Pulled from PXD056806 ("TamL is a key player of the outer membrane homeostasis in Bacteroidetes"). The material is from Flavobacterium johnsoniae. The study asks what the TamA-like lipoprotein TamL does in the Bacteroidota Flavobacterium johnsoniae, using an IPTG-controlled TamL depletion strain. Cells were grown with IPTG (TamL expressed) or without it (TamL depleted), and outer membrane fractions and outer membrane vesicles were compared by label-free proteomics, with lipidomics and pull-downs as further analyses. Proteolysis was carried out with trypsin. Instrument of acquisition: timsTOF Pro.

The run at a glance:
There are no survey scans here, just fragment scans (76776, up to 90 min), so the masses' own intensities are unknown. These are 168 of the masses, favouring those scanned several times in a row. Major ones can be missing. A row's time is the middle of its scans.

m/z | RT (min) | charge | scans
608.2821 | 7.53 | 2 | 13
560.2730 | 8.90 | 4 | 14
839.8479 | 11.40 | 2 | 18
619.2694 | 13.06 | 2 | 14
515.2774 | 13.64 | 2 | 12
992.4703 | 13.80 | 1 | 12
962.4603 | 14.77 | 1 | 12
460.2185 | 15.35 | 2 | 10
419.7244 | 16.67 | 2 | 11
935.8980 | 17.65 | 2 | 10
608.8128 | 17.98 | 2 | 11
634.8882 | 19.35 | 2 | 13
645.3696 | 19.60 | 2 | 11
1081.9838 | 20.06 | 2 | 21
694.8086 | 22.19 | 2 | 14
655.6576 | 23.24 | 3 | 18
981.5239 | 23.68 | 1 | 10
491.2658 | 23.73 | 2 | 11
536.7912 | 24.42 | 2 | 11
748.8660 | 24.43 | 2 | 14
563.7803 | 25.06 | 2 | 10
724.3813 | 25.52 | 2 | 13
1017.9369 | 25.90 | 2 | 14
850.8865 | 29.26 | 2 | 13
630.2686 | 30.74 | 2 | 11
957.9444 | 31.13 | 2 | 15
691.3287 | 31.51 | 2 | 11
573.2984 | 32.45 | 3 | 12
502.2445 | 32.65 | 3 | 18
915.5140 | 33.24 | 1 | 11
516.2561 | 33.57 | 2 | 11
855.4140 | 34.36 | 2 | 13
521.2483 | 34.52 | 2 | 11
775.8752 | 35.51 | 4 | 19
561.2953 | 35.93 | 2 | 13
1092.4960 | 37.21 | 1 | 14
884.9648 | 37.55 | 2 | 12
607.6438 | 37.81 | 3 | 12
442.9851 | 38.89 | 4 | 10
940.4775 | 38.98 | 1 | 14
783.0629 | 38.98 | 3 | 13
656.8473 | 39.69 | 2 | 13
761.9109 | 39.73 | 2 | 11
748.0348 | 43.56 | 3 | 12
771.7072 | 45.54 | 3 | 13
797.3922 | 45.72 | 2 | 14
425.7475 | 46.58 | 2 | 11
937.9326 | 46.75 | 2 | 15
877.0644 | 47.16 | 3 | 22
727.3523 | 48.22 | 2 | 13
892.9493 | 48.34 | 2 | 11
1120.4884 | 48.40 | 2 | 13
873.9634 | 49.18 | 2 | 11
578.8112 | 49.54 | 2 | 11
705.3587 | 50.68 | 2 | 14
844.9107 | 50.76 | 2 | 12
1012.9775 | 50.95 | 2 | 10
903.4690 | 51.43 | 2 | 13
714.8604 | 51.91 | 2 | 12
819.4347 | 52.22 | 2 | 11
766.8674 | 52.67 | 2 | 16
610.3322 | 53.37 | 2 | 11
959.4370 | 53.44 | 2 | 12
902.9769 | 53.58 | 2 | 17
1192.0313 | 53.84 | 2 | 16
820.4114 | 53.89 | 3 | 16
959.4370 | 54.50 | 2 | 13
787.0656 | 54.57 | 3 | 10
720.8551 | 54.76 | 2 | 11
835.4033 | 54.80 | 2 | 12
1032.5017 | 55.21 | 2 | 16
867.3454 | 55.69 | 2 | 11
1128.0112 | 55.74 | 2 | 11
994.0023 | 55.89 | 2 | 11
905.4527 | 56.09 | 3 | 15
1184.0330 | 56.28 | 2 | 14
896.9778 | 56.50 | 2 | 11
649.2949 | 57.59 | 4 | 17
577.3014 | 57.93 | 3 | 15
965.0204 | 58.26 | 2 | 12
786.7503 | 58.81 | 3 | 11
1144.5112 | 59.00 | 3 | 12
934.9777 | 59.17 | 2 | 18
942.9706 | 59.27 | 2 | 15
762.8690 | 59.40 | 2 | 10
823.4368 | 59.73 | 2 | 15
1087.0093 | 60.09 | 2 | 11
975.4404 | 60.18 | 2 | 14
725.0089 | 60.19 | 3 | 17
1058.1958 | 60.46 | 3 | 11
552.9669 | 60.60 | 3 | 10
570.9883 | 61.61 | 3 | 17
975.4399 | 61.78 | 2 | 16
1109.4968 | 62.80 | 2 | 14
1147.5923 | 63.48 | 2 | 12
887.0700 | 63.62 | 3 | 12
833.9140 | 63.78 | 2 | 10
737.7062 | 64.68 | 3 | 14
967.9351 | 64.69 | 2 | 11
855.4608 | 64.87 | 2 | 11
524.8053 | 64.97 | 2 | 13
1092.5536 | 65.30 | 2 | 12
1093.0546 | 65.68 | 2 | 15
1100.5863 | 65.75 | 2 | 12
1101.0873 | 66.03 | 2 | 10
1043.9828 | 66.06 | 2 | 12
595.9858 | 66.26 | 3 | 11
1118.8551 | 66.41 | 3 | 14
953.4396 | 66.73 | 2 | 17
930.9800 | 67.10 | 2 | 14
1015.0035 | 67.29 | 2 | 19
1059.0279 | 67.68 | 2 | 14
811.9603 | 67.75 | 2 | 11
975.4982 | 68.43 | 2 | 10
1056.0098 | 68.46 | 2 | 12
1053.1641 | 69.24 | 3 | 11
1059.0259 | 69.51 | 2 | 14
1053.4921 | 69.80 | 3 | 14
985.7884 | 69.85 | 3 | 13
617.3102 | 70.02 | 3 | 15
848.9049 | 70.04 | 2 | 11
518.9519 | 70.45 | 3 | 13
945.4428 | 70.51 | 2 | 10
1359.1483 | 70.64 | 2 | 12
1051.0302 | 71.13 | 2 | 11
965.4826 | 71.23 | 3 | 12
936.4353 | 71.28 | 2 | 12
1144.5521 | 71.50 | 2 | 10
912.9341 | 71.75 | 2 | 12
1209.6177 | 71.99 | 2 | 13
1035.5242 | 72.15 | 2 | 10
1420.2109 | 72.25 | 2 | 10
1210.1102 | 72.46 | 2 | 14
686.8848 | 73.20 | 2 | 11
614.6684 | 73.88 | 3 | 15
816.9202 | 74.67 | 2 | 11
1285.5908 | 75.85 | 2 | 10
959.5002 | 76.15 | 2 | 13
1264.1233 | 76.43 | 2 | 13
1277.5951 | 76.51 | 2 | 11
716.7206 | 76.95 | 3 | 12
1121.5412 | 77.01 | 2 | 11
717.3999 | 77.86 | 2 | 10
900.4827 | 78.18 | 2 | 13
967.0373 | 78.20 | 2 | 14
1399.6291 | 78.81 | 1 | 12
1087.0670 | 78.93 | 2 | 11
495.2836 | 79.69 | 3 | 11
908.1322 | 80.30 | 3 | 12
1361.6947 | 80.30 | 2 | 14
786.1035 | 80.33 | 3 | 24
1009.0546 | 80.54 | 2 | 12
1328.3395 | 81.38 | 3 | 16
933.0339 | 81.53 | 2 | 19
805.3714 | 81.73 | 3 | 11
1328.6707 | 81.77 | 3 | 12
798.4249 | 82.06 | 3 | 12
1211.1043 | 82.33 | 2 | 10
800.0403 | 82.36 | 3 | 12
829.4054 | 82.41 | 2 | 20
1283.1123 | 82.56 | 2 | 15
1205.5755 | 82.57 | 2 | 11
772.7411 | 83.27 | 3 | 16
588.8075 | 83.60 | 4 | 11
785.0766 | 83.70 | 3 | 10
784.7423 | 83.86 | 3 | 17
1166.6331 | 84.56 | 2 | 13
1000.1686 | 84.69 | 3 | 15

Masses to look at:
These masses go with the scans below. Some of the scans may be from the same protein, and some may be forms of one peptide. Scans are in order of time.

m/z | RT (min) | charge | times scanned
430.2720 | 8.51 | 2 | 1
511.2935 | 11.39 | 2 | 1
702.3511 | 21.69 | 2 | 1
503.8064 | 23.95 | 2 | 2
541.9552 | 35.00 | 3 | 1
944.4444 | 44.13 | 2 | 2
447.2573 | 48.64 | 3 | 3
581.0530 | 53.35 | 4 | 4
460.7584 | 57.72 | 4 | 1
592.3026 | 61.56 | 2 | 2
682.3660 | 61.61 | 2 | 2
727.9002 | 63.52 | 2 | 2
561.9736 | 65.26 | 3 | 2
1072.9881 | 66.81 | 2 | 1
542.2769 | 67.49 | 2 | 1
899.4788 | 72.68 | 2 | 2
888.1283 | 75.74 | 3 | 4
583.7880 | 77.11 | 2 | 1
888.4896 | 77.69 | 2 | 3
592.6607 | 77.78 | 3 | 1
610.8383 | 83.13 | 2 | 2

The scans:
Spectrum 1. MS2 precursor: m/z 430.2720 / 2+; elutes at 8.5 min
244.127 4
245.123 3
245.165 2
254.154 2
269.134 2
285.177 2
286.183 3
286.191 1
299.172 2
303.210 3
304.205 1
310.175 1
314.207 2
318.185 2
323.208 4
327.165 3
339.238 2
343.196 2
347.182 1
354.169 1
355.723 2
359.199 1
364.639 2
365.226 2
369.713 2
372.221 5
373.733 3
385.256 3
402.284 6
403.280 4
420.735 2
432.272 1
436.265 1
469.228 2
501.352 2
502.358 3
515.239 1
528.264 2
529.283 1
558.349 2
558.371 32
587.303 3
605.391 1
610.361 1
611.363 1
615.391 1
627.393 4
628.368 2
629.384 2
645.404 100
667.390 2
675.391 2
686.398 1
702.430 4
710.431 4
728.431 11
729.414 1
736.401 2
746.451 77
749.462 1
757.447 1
Labelled peaks:
303.210  y2+
402.284  y3+
501.352  y4+
558.371  y5+
645.404  y6+
323.208  y6++
746.451  y7+
373.733  y7++
359.199  b4+
286.191  y2-NH3+
385.256  y3-NH3+
627.393  y6-H2O+
628.368  y6-NH3+
728.431  y7-H2O+
729.414  y7-NH3+
244.127  SGV internal
343.196  SGVV internal
Putative IDs:
#1 ITSGVVKR: almost certain
Protein: Large ribosomal subunit protein bL9 (rplI, A5FE75)

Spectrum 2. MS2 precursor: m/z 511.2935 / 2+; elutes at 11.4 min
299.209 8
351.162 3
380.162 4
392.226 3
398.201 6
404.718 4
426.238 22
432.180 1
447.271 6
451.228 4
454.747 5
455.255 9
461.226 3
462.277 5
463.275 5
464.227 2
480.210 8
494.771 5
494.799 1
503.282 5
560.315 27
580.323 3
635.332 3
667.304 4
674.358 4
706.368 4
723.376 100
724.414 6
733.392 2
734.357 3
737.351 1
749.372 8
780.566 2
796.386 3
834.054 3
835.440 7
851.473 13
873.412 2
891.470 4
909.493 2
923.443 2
Labelled peaks:
560.315  y5+
723.376  y6+
851.473  y7+
426.238  y7++
454.747  y8++
299.209  b3+
462.277  b4+
891.470  y8-NH3+
Putative IDs:
#1 IGKYNATVR: almost certain
Protein: Large ribosomal subunit protein bL9 (rplI, A5FE75)

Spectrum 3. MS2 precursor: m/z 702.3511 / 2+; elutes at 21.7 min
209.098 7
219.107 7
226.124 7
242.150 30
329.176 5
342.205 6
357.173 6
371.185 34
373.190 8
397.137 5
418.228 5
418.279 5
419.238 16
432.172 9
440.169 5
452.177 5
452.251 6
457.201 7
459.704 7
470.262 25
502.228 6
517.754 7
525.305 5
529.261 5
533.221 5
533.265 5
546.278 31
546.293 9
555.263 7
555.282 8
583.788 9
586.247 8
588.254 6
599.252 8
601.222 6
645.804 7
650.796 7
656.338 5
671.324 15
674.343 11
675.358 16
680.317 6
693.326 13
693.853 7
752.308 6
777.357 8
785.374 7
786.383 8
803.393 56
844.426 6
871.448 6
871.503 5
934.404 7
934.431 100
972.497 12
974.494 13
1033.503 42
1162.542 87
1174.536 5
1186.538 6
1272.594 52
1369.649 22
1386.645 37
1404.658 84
Labelled peaks:
418.228  y4+
546.293  y5+
674.343  y6+
803.393  y7+
934.431  y8+
1033.503  y9+
1162.542  y10+
645.804  y11++
242.150  b2+
371.185  b3+
470.262  b4+
1186.538  b10+
529.261  y5-NH3+
656.338  y6-H2O+
785.374  y7-H2O+
1272.594  y11-H2O+
452.251  b4-H2O+
457.201  QQEA internal
Putative IDs:
#1 LQEVMEQQEAAK: highly likely
Protein: Membrane protein insertase YidC (yidC, A5FHA5)

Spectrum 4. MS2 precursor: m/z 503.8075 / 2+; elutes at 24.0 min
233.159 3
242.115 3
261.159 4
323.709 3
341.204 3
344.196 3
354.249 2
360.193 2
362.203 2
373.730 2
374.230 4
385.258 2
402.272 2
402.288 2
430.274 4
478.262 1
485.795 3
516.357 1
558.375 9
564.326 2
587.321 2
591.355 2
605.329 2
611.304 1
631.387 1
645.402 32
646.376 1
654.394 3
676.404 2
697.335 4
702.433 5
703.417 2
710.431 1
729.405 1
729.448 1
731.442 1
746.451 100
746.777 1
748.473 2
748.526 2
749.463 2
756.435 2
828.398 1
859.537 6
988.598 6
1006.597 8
Against scan 1, the neutral mass is about 147.07 Da heavier. The peaks in common include scan 1's y3+, y5+, y6+, y7+ and y7++.
Labelled peaks:
402.288  y3+
558.375  y5+
645.402  y6+
746.451  y7+
373.730  y7++
859.537  y8+
430.274  y8++
261.159  b2+
362.203  b3+
605.329  b6+
385.258  y3-NH3+
344.196  b3-H2O+
587.321  b6-H2O+
Putative IDs:
#1 FITSGVVKR: almost certain
Protein: Large ribosomal subunit protein bL9 (rplI, A5FE75)

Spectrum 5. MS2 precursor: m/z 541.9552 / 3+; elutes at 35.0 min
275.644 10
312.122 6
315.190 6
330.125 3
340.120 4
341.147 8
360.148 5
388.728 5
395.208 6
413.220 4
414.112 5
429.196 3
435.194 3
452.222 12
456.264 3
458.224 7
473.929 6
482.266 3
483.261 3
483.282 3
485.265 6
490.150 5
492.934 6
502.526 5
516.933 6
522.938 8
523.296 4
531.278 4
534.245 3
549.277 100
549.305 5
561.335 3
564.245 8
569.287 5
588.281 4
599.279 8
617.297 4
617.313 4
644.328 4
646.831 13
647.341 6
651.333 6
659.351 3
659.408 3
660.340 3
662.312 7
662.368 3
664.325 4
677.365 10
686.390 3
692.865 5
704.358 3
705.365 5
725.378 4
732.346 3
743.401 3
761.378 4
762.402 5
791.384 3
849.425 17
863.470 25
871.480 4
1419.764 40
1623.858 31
Labelled peaks:
395.208  y3+
452.222  y4+
549.277  y5+
677.365  y6+
388.728  y7++
863.470  y8+
1419.764  y13+
662.312  b6+
761.378  b7+
725.378  b14++
435.194  y4-NH3+
660.340  y6-NH3+
429.196  DDVV internal
458.224  KDDV internal
Putative IDs:
#1 GFKDDVVSVKPGYGR: almost certain
Protein: Large ribosomal subunit protein bL9 (rplI, A5FE75)

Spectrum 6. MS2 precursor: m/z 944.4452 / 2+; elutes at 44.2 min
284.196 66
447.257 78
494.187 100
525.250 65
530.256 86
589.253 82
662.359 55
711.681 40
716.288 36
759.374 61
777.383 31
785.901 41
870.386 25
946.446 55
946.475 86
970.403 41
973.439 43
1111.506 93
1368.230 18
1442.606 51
Labelled peaks:
777.383  y6+
1111.506  b9+
Putative IDs:
#1 M(+15.99)SMYENIIILC(+57.02)GHYK: less likely
#2 MSM(+15.99)YENIIILC(+57.02)GHYK: less likely
Protein: tRNA (guanine-N(1)-)-methyltransferase (trmD, A5FHV7), if the peptide is right

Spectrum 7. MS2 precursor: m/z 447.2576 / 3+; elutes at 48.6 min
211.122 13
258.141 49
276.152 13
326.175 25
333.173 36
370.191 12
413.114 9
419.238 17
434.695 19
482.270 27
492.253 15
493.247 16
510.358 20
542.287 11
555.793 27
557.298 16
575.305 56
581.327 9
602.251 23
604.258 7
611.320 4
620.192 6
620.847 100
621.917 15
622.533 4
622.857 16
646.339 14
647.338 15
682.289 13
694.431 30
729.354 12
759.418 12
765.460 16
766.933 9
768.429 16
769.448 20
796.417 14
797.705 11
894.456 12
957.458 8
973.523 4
Labelled peaks:
276.152  y2+
333.173  y3+
575.305  y5+
646.339  y6+
759.418  y7+
620.847  y11++
694.431  b6+
765.460  b7+
258.141  y2-H2O+
557.298  y5-H2O+
555.793  y10-NH3++
482.270  LRPD internal
Putative IDs:
#1 VLRPDIAELGEK: almost certain
Protein: Membrane protein insertase YidC (yidC, A5FHA5)

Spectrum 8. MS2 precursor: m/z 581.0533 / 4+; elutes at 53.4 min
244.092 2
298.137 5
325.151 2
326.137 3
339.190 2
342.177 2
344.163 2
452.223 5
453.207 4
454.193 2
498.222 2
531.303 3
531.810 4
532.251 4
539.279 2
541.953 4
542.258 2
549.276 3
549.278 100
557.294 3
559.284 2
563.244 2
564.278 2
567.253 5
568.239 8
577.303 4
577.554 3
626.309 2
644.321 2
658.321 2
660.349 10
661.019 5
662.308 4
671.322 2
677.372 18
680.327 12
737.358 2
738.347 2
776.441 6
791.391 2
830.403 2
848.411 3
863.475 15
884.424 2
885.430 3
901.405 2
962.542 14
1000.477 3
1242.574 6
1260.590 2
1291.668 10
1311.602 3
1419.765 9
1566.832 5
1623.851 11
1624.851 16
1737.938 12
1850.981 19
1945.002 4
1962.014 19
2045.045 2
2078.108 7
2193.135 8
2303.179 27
Compared with scan 5, this peptide measures about 697.34 Da heavier. The peaks in common include that scan's y4+, y5+, y6+, y8+ and y13+.
Labelled peaks:
452.223  y4+
549.278  y5+
677.372  y6+
339.190  y6++
776.441  y7+
863.475  y8+
962.542  y9+
531.303  y10++
1291.668  y12+
1419.765  y13+
1566.832  y14+
1623.851  y15+
541.953  y15+++
1850.981  y17+
660.349  y18+++
2078.108  y19+
2193.135  y20+
244.092  b2+
1260.590  b11+
680.327  b12++
532.251  y5-NH3+
1962.014  y18-NH3+
325.151  b3-H2O+
326.137  b3-NH3+
453.207  b4-H2O+
454.193  b4-NH3+
567.253  b5-H2O+
568.239  b5-NH3+
737.358  b7-H2O+
738.347  b7-NH3+
884.424  b8-H2O+
564.278  b10-H2O++
1242.574  b11-H2O+
671.322  b12-H2O++
342.177  VQN internal
1624.851  y15+ 13C
Putative IDs:
#1 QDVQNLGFKDDVVSVKPGYGR: almost certain
Protein: Large ribosomal subunit protein bL9 (rplI, A5FE75)

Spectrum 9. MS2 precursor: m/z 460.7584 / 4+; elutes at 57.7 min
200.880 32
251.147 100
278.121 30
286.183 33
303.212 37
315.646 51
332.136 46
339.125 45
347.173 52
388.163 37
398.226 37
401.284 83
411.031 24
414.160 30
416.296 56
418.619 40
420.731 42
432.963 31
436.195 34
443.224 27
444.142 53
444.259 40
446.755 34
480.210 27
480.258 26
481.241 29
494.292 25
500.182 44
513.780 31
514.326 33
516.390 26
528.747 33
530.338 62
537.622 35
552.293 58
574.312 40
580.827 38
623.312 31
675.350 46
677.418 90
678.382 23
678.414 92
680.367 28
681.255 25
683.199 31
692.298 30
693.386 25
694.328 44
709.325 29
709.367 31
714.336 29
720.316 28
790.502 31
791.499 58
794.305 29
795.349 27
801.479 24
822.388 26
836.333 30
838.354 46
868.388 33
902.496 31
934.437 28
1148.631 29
Labelled peaks:
303.212  y2+
416.296  y3+
530.338  y4+
574.312  y9++
693.386  b6+
286.183  y2-NH3+
902.496  y7-NH3+
Putative IDs:
#1 VIETHLNNELFNLKR: highly likely
Protein: RteC protein (SAMN05444388_12515, A0A1M5W8J9)

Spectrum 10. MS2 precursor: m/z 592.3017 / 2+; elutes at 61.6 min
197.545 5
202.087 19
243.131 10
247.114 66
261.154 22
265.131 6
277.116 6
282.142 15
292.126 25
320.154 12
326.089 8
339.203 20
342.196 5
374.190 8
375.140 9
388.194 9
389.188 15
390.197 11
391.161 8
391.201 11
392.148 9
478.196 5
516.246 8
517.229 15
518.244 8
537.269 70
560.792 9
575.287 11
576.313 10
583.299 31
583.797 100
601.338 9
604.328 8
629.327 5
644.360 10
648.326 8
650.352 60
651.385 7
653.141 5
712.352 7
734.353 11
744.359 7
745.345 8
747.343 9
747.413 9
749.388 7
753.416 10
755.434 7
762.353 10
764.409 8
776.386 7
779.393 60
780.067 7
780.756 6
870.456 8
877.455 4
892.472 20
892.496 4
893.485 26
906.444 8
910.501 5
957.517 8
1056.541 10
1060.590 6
Labelled peaks:
261.154  y2+
390.197  y3+
537.269  y4+
650.352  y5+
779.393  y6+
892.472  y7+
292.126  b2+
762.353  y6-NH3+
388.194  b3-NH3+
516.246  b4-H2O+
517.229  b4-NH3+
629.327  b5-H2O+
776.386  b6-H2O+
583.299  precursor-H2O++
583.797  precursor-NH3++
243.131  LE internal
277.116  FE internal
391.161  FEN internal
Putative IDs:
#1 QYLEIFENK: almost certain
Protein: Mannose-1-phosphate guanylyltransferase (GDP) (Fjoh_0355, A5FN33)

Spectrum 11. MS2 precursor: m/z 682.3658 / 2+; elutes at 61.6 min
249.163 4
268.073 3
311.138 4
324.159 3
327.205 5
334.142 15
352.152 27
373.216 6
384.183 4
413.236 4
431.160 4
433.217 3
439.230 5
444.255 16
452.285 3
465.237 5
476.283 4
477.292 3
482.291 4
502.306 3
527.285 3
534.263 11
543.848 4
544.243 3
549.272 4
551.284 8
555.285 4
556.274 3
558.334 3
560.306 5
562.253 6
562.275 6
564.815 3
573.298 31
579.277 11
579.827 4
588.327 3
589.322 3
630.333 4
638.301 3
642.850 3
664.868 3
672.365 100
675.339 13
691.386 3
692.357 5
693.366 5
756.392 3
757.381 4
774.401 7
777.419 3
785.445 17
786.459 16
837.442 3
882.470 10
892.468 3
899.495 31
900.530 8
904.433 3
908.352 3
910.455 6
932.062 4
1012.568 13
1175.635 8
Labelled peaks:
373.216  y3+
444.255  y4+
573.298  y5+
672.365  y6+
785.445  y7+
899.495  y8+
1012.568  y9+
1175.635  y10+
588.327  y10++
352.152  b3+
465.237  b4+
579.277  b5+
692.357  b6+
555.285  y5-H2O+
556.274  y5-NH3+
882.470  y8-NH3+
334.142  b3-H2O+
562.253  b5-NH3+
675.339  b6-NH3+
774.401  b7-NH3+
324.159  a3+
551.284  a5+
413.236  IVEA internal
Putative IDs:
#1 TSYLNIVEATPR: almost certain
Protein: Mannose-1-phosphate guanylyltransferase (GDP) (Fjoh_0355, A5FN33)

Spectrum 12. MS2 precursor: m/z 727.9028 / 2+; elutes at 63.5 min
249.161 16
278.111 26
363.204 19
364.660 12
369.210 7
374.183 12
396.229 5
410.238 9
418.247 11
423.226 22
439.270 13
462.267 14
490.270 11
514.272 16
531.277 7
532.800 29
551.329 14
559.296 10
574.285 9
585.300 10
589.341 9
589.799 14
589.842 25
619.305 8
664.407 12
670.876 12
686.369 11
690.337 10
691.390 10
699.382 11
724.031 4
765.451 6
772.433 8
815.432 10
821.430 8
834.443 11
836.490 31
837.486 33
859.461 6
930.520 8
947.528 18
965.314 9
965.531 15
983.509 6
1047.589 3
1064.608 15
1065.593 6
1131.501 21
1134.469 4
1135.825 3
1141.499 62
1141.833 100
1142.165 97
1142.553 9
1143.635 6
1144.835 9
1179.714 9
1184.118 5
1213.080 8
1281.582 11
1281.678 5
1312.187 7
Labelled peaks:
423.226  y3+
551.329  y4+
664.407  y5+
765.451  y6+
836.490  y7+
965.531  y8+
1064.608  y9+
532.800  y9++
589.341  y10++
670.876  y11++
699.382  y12++
278.111  b3+
490.270  b5+
619.305  b6+
690.337  b7+
410.238  y7-NH3++
947.528  y8-H2O+
1047.589  y9-NH3+
837.486  y7+ 13C
Putative IDs:
#1 GGYIVEATLKEFK: almost certain
Protein: Membrane protein insertase YidC (yidC, A5FHA5)

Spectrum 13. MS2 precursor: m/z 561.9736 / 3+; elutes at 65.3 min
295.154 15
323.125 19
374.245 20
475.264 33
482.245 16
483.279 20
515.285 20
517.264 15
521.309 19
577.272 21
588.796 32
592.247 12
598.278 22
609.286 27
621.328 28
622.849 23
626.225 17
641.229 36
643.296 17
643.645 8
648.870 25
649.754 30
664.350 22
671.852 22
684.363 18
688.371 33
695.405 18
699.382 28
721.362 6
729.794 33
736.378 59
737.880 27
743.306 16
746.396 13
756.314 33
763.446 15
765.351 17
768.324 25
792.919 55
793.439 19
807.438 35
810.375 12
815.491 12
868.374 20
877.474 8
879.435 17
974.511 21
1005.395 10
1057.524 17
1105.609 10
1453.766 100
Labelled peaks:
374.245  y3+
521.309  y4+
763.446  y6+
877.474  y7+
621.328  y10++
671.852  y11++
736.378  y12++
792.919  y13++
807.438  b7+
746.396  y6-NH3+
974.511  y8-NH3+
1453.766  y12-H2O+
Putative IDs:
#1 VIETHLNNELFNLK: almost certain
Protein: RteC protein (SAMN05444388_12515, A0A1M5W8J9)

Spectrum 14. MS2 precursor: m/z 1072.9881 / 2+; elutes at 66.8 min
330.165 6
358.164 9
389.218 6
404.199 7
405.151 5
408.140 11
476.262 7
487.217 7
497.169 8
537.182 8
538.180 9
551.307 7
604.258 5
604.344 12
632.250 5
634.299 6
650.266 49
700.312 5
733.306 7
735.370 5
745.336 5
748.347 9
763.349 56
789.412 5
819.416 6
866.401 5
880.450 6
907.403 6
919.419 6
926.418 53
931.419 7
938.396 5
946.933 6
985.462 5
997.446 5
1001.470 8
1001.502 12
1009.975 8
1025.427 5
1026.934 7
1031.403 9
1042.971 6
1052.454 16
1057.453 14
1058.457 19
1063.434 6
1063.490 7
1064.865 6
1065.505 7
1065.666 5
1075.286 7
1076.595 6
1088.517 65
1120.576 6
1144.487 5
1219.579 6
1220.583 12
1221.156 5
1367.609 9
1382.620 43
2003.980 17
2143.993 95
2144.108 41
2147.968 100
Labelled peaks:
389.218  y3+
789.412  y7+
1001.502  y9+
1088.517  y10+
1219.579  y11+
1382.620  y12+
748.347  y13++
408.140  b3+
537.182  b4+
650.266  b5+
763.349  b6+
926.418  b7+
1057.453  b8+
1144.487  b9+
632.250  b5-H2O+
745.336  b6-H2O+
1058.457  b8+ 13C
Putative IDs:
#1 EYDEIIYMSPDGETLNQK: almost certain
Protein: tRNA (guanine-N(1)-)-methyltransferase (trmD, A5FHV7)

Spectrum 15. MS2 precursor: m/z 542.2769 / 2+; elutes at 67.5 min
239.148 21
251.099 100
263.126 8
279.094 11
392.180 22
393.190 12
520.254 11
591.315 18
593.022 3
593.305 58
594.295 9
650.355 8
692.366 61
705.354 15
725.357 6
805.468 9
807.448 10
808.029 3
Labelled peaks:
593.305  y5+
692.366  y6+
805.468  y7+
279.094  b2+
392.180  b3+
251.099  a2+
Putative IDs:
#1 DYLVGFDVR: more likely than not
Protein: Membrane protein insertase YidC (yidC, A5FHA5), if the peptide is right

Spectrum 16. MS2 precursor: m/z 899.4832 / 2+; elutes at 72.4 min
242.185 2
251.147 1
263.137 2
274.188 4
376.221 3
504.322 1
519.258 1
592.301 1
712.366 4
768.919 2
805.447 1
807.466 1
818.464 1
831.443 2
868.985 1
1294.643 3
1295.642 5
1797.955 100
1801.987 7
Labelled peaks:
274.188  y2+
805.447  y7+
1294.643  y11+
263.137  b2+
376.221  b3+
504.322  b4+
519.258  y4-NH3+
1797.955  precursor+
Putative IDs:
#1 YVLKPNDYLVGFDVR: highly likely
Protein: Membrane protein insertase YidC (yidC, A5FHA5)

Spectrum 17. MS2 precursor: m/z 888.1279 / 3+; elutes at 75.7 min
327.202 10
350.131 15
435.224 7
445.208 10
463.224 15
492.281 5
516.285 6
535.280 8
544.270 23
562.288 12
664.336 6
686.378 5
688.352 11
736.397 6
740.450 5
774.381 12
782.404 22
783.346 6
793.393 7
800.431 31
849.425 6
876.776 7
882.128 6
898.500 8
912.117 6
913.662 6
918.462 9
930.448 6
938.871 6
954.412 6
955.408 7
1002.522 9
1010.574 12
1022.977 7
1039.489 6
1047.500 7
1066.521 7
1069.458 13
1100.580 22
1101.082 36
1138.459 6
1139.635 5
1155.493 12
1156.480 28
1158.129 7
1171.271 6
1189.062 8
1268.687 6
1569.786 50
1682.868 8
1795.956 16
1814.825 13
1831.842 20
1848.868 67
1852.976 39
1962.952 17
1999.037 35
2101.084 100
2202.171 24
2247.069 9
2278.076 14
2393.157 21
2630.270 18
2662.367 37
Labelled peaks:
1569.786  y14+
1682.868  y15+
1795.956  y16+
1852.976  y17+
2101.084  y19+
1100.580  y20++
350.131  b3+
463.224  b4+
562.288  b5+
445.208  b4-H2O+
544.270  b5-H2O+
849.425  b8-H2O+
435.224  a4+
882.128  precursor-H2O+++
2662.367  precursor+
327.202  PTK internal
1101.082  y20++ 13C
Putative IDs:
#1 EGYIVTFGIIPTKPETGYGYIESK: highly likely
Protein: Mannose-1-phosphate guanylyltransferase (GDP) (Fjoh_0355, A5FN33)

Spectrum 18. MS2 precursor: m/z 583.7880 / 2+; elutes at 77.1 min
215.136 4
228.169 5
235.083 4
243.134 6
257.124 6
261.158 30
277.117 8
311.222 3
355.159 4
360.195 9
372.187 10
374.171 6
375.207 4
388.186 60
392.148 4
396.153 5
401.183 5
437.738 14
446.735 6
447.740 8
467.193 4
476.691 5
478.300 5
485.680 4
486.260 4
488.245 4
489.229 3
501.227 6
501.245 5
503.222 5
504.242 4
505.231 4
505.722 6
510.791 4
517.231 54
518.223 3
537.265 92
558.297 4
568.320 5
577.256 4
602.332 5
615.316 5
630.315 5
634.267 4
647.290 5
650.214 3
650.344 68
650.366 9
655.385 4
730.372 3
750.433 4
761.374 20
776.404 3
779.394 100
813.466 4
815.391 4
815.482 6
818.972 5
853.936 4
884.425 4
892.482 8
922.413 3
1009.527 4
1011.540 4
Compared with scan 10, the neutral mass is about 17.03 Da lighter. Shared peaks include scan 10's y2+, y4+, y5+, y6+ and y7+.
Labelled peaks:
261.158  y2+
537.265  y4+
650.344  y5+
779.394  y6+
892.482  y7+
446.735  y7++
388.186  b3+
517.231  b4+
630.315  b5+
372.187  y3-H2O+
761.374  y6-H2O+
437.738  y7-H2O++
360.195  a3+
243.134  LE internal
277.117  FE internal
504.242  IFEN internal
Putative IDs:
#1 (-17.03)-QYLEIFENK: almost certain
Protein: Mannose-1-phosphate guanylyltransferase (GDP) (Fjoh_0355, A5FN33)

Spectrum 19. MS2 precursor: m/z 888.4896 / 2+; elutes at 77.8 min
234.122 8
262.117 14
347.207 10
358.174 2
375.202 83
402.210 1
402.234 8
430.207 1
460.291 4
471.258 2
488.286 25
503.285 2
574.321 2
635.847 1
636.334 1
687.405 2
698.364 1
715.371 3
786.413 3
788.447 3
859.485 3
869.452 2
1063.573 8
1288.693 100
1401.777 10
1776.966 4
Labelled peaks:
402.234  y4+
503.285  y5+
574.321  y6+
687.405  y7+
788.447  y8+
859.485  y9+
1063.573  y11+
1288.693  y13+
1401.777  y14+
262.117  b2+
375.202  b3+
488.286  b4+
635.847  y13-H2O++
636.334  y13-NH3++
358.174  b3-NH3+
471.258  b4-NH3+
234.122  a2+
347.207  a3+
460.291  a4+
430.207  PQGF internal
Putative IDs:
#1 NFLIPQGFATLATPSAK: almost certain
Protein: Large ribosomal subunit protein bL9 (rplI, A5FE75)

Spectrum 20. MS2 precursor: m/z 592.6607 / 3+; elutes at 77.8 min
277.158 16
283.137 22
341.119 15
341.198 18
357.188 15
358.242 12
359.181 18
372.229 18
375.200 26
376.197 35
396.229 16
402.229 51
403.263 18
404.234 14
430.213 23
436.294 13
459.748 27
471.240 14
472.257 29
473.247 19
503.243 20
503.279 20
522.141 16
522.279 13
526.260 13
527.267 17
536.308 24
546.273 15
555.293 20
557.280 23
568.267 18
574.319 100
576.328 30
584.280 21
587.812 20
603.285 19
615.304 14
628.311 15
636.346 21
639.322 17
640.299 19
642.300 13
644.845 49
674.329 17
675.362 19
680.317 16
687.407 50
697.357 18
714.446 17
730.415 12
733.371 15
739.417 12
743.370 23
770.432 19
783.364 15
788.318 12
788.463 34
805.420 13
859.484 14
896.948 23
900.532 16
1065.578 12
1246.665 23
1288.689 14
Same neutral mass as scan 19, at another charge and at about the same time. Recurring here: that scan's b3+, y4+, y5+, y6+, y7+, y8+, y9+ and y13+.
Labelled peaks:
402.229  y4+
503.279  y5+
574.319  y6+
687.407  y7+
788.463  y8+
859.484  y9+
1288.689  y13+
644.845  y13++
375.200  b3+
770.432  b7+
587.812  y12-NH3++
636.346  y13-NH3++
357.188  b3-H2O+
283.137  PQG internal
Putative IDs:
#1 NFLIPQGFATLATPSAK: almost certain
Protein: Large ribosomal subunit protein bL9 (rplI, A5FE75)

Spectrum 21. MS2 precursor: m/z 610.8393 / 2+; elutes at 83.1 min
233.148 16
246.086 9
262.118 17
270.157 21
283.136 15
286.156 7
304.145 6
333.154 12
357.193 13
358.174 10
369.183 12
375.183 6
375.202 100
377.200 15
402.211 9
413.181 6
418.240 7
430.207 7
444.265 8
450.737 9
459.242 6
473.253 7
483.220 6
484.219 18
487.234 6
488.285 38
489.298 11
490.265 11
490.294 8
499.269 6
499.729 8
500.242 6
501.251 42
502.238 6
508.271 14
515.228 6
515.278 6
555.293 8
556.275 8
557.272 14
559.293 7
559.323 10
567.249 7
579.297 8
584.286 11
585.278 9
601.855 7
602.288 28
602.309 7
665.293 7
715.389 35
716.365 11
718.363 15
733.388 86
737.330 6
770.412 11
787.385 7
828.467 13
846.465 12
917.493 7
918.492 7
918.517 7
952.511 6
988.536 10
Compared with scan 19, this peptide measures about 555.30 Da lighter. Shared peaks include scan 19's b2+, b3+ and b4+. Moved by the same mass: scan 19's y8+ to 233.148 (y2+ here), y11+ to 508.271 (y5+ here), y13+ to 733.388 (y7+ here), y14+ to 846.465 (y8+ here).
Labelled peaks:
233.148  y2+
508.271  y5+
733.388  y7+
846.465  y8+
262.118  b2+
375.202  b3+
488.285  b4+
770.412  b7+
917.493  b8+
988.536  b9+
490.265  y5-H2O+
715.389  y7-H2O+
716.365  y7-NH3+
828.467  y8-H2O+
357.193  b3-H2O+
358.174  b3-NH3+
333.154  QGF internal
430.207  PQGF internal
602.288  PQGFAT internal
918.492  b8+ 13C
Putative IDs:
#1 NFLIPQGFATL: almost certain
Protein: Large ribosomal subunit protein bL9 (rplI, A5FE75)

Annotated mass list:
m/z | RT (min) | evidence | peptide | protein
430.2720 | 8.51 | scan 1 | ITSGVVKR | rplI
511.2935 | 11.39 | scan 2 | IGKYNATVR | rplI
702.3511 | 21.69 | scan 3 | LQEVMEQQEAAK | yidC
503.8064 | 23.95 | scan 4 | FITSGVVKR | rplI
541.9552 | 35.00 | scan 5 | GFKDDVVSVKPGYGR | rplI
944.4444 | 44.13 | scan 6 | M(+15.99)SMYENIIILC(+57.02)GHYK (only a guess) | trmD, if the peptide is right
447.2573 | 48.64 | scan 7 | VLRPDIAELGEK | yidC
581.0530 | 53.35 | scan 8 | QDVQNLGFKDDVVSVKPGYGR | rplI
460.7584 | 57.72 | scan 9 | VIETHLNNELFNLKR | RteC protein (A0A1M5W8J9)
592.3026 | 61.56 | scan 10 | QYLEIFENK | Mannose-1-phosphate guanylyltransferase (GDP) (A5FN33)
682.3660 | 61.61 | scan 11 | TSYLNIVEATPR | Mannose-1-phosphate guanylyltransferase (GDP) (A5FN33)
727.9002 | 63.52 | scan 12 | GGYIVEATLKEFK | yidC
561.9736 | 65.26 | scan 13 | VIETHLNNELFNLK | RteC protein (A0A1M5W8J9)
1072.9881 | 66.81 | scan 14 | EYDEIIYMSPDGETLNQK | trmD
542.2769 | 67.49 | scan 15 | DYLVGFDVR (uncertain) | yidC, if the peptide is right
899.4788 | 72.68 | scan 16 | YVLKPNDYLVGFDVR | yidC
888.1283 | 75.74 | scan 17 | EGYIVTFGIIPTKPETGYGYIESK | Mannose-1-phosphate guanylyltransferase (GDP) (A5FN33)
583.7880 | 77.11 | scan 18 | (-17.03)-QYLEIFENK | Mannose-1-phosphate guanylyltransferase (GDP) (A5FN33)
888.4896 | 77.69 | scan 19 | NFLIPQGFATLATPSAK | rplI
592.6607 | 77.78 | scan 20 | NFLIPQGFATLATPSAK | rplI
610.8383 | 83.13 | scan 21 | NFLIPQGFATL | rplI

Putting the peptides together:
- Scans 1, 2, 4, 5, 8, 19, 20 and 21: 7 peptides of Large ribosomal subunit protein bL9 (rplI, A5FE75). These scans cover residues 7-44 and 112-129 of its 146 residues.
- Scans 3, 7, 12 and 16: 4 peptides of Membrane protein insertase YidC (yidC, A5FHA5). These scans cover residues 113-125, 193-207, 415-426 and 618-629 of its 636 residues. Scan 15 may belong here too.
- Scans 9 and 13: 2 peptides of RteC protein (SAMN05444388_12515, A0A1M5W8J9). These scans cover residues 94-108 of its 238 residues.
- Scans 10, 11, 17 and 18: 3 peptides of Mannose-1-phosphate guanylyltransferase (GDP) (Fjoh_0355, A5FN33). These scans cover residues 31-39, 77-88 and 135-158 of its 335 residues.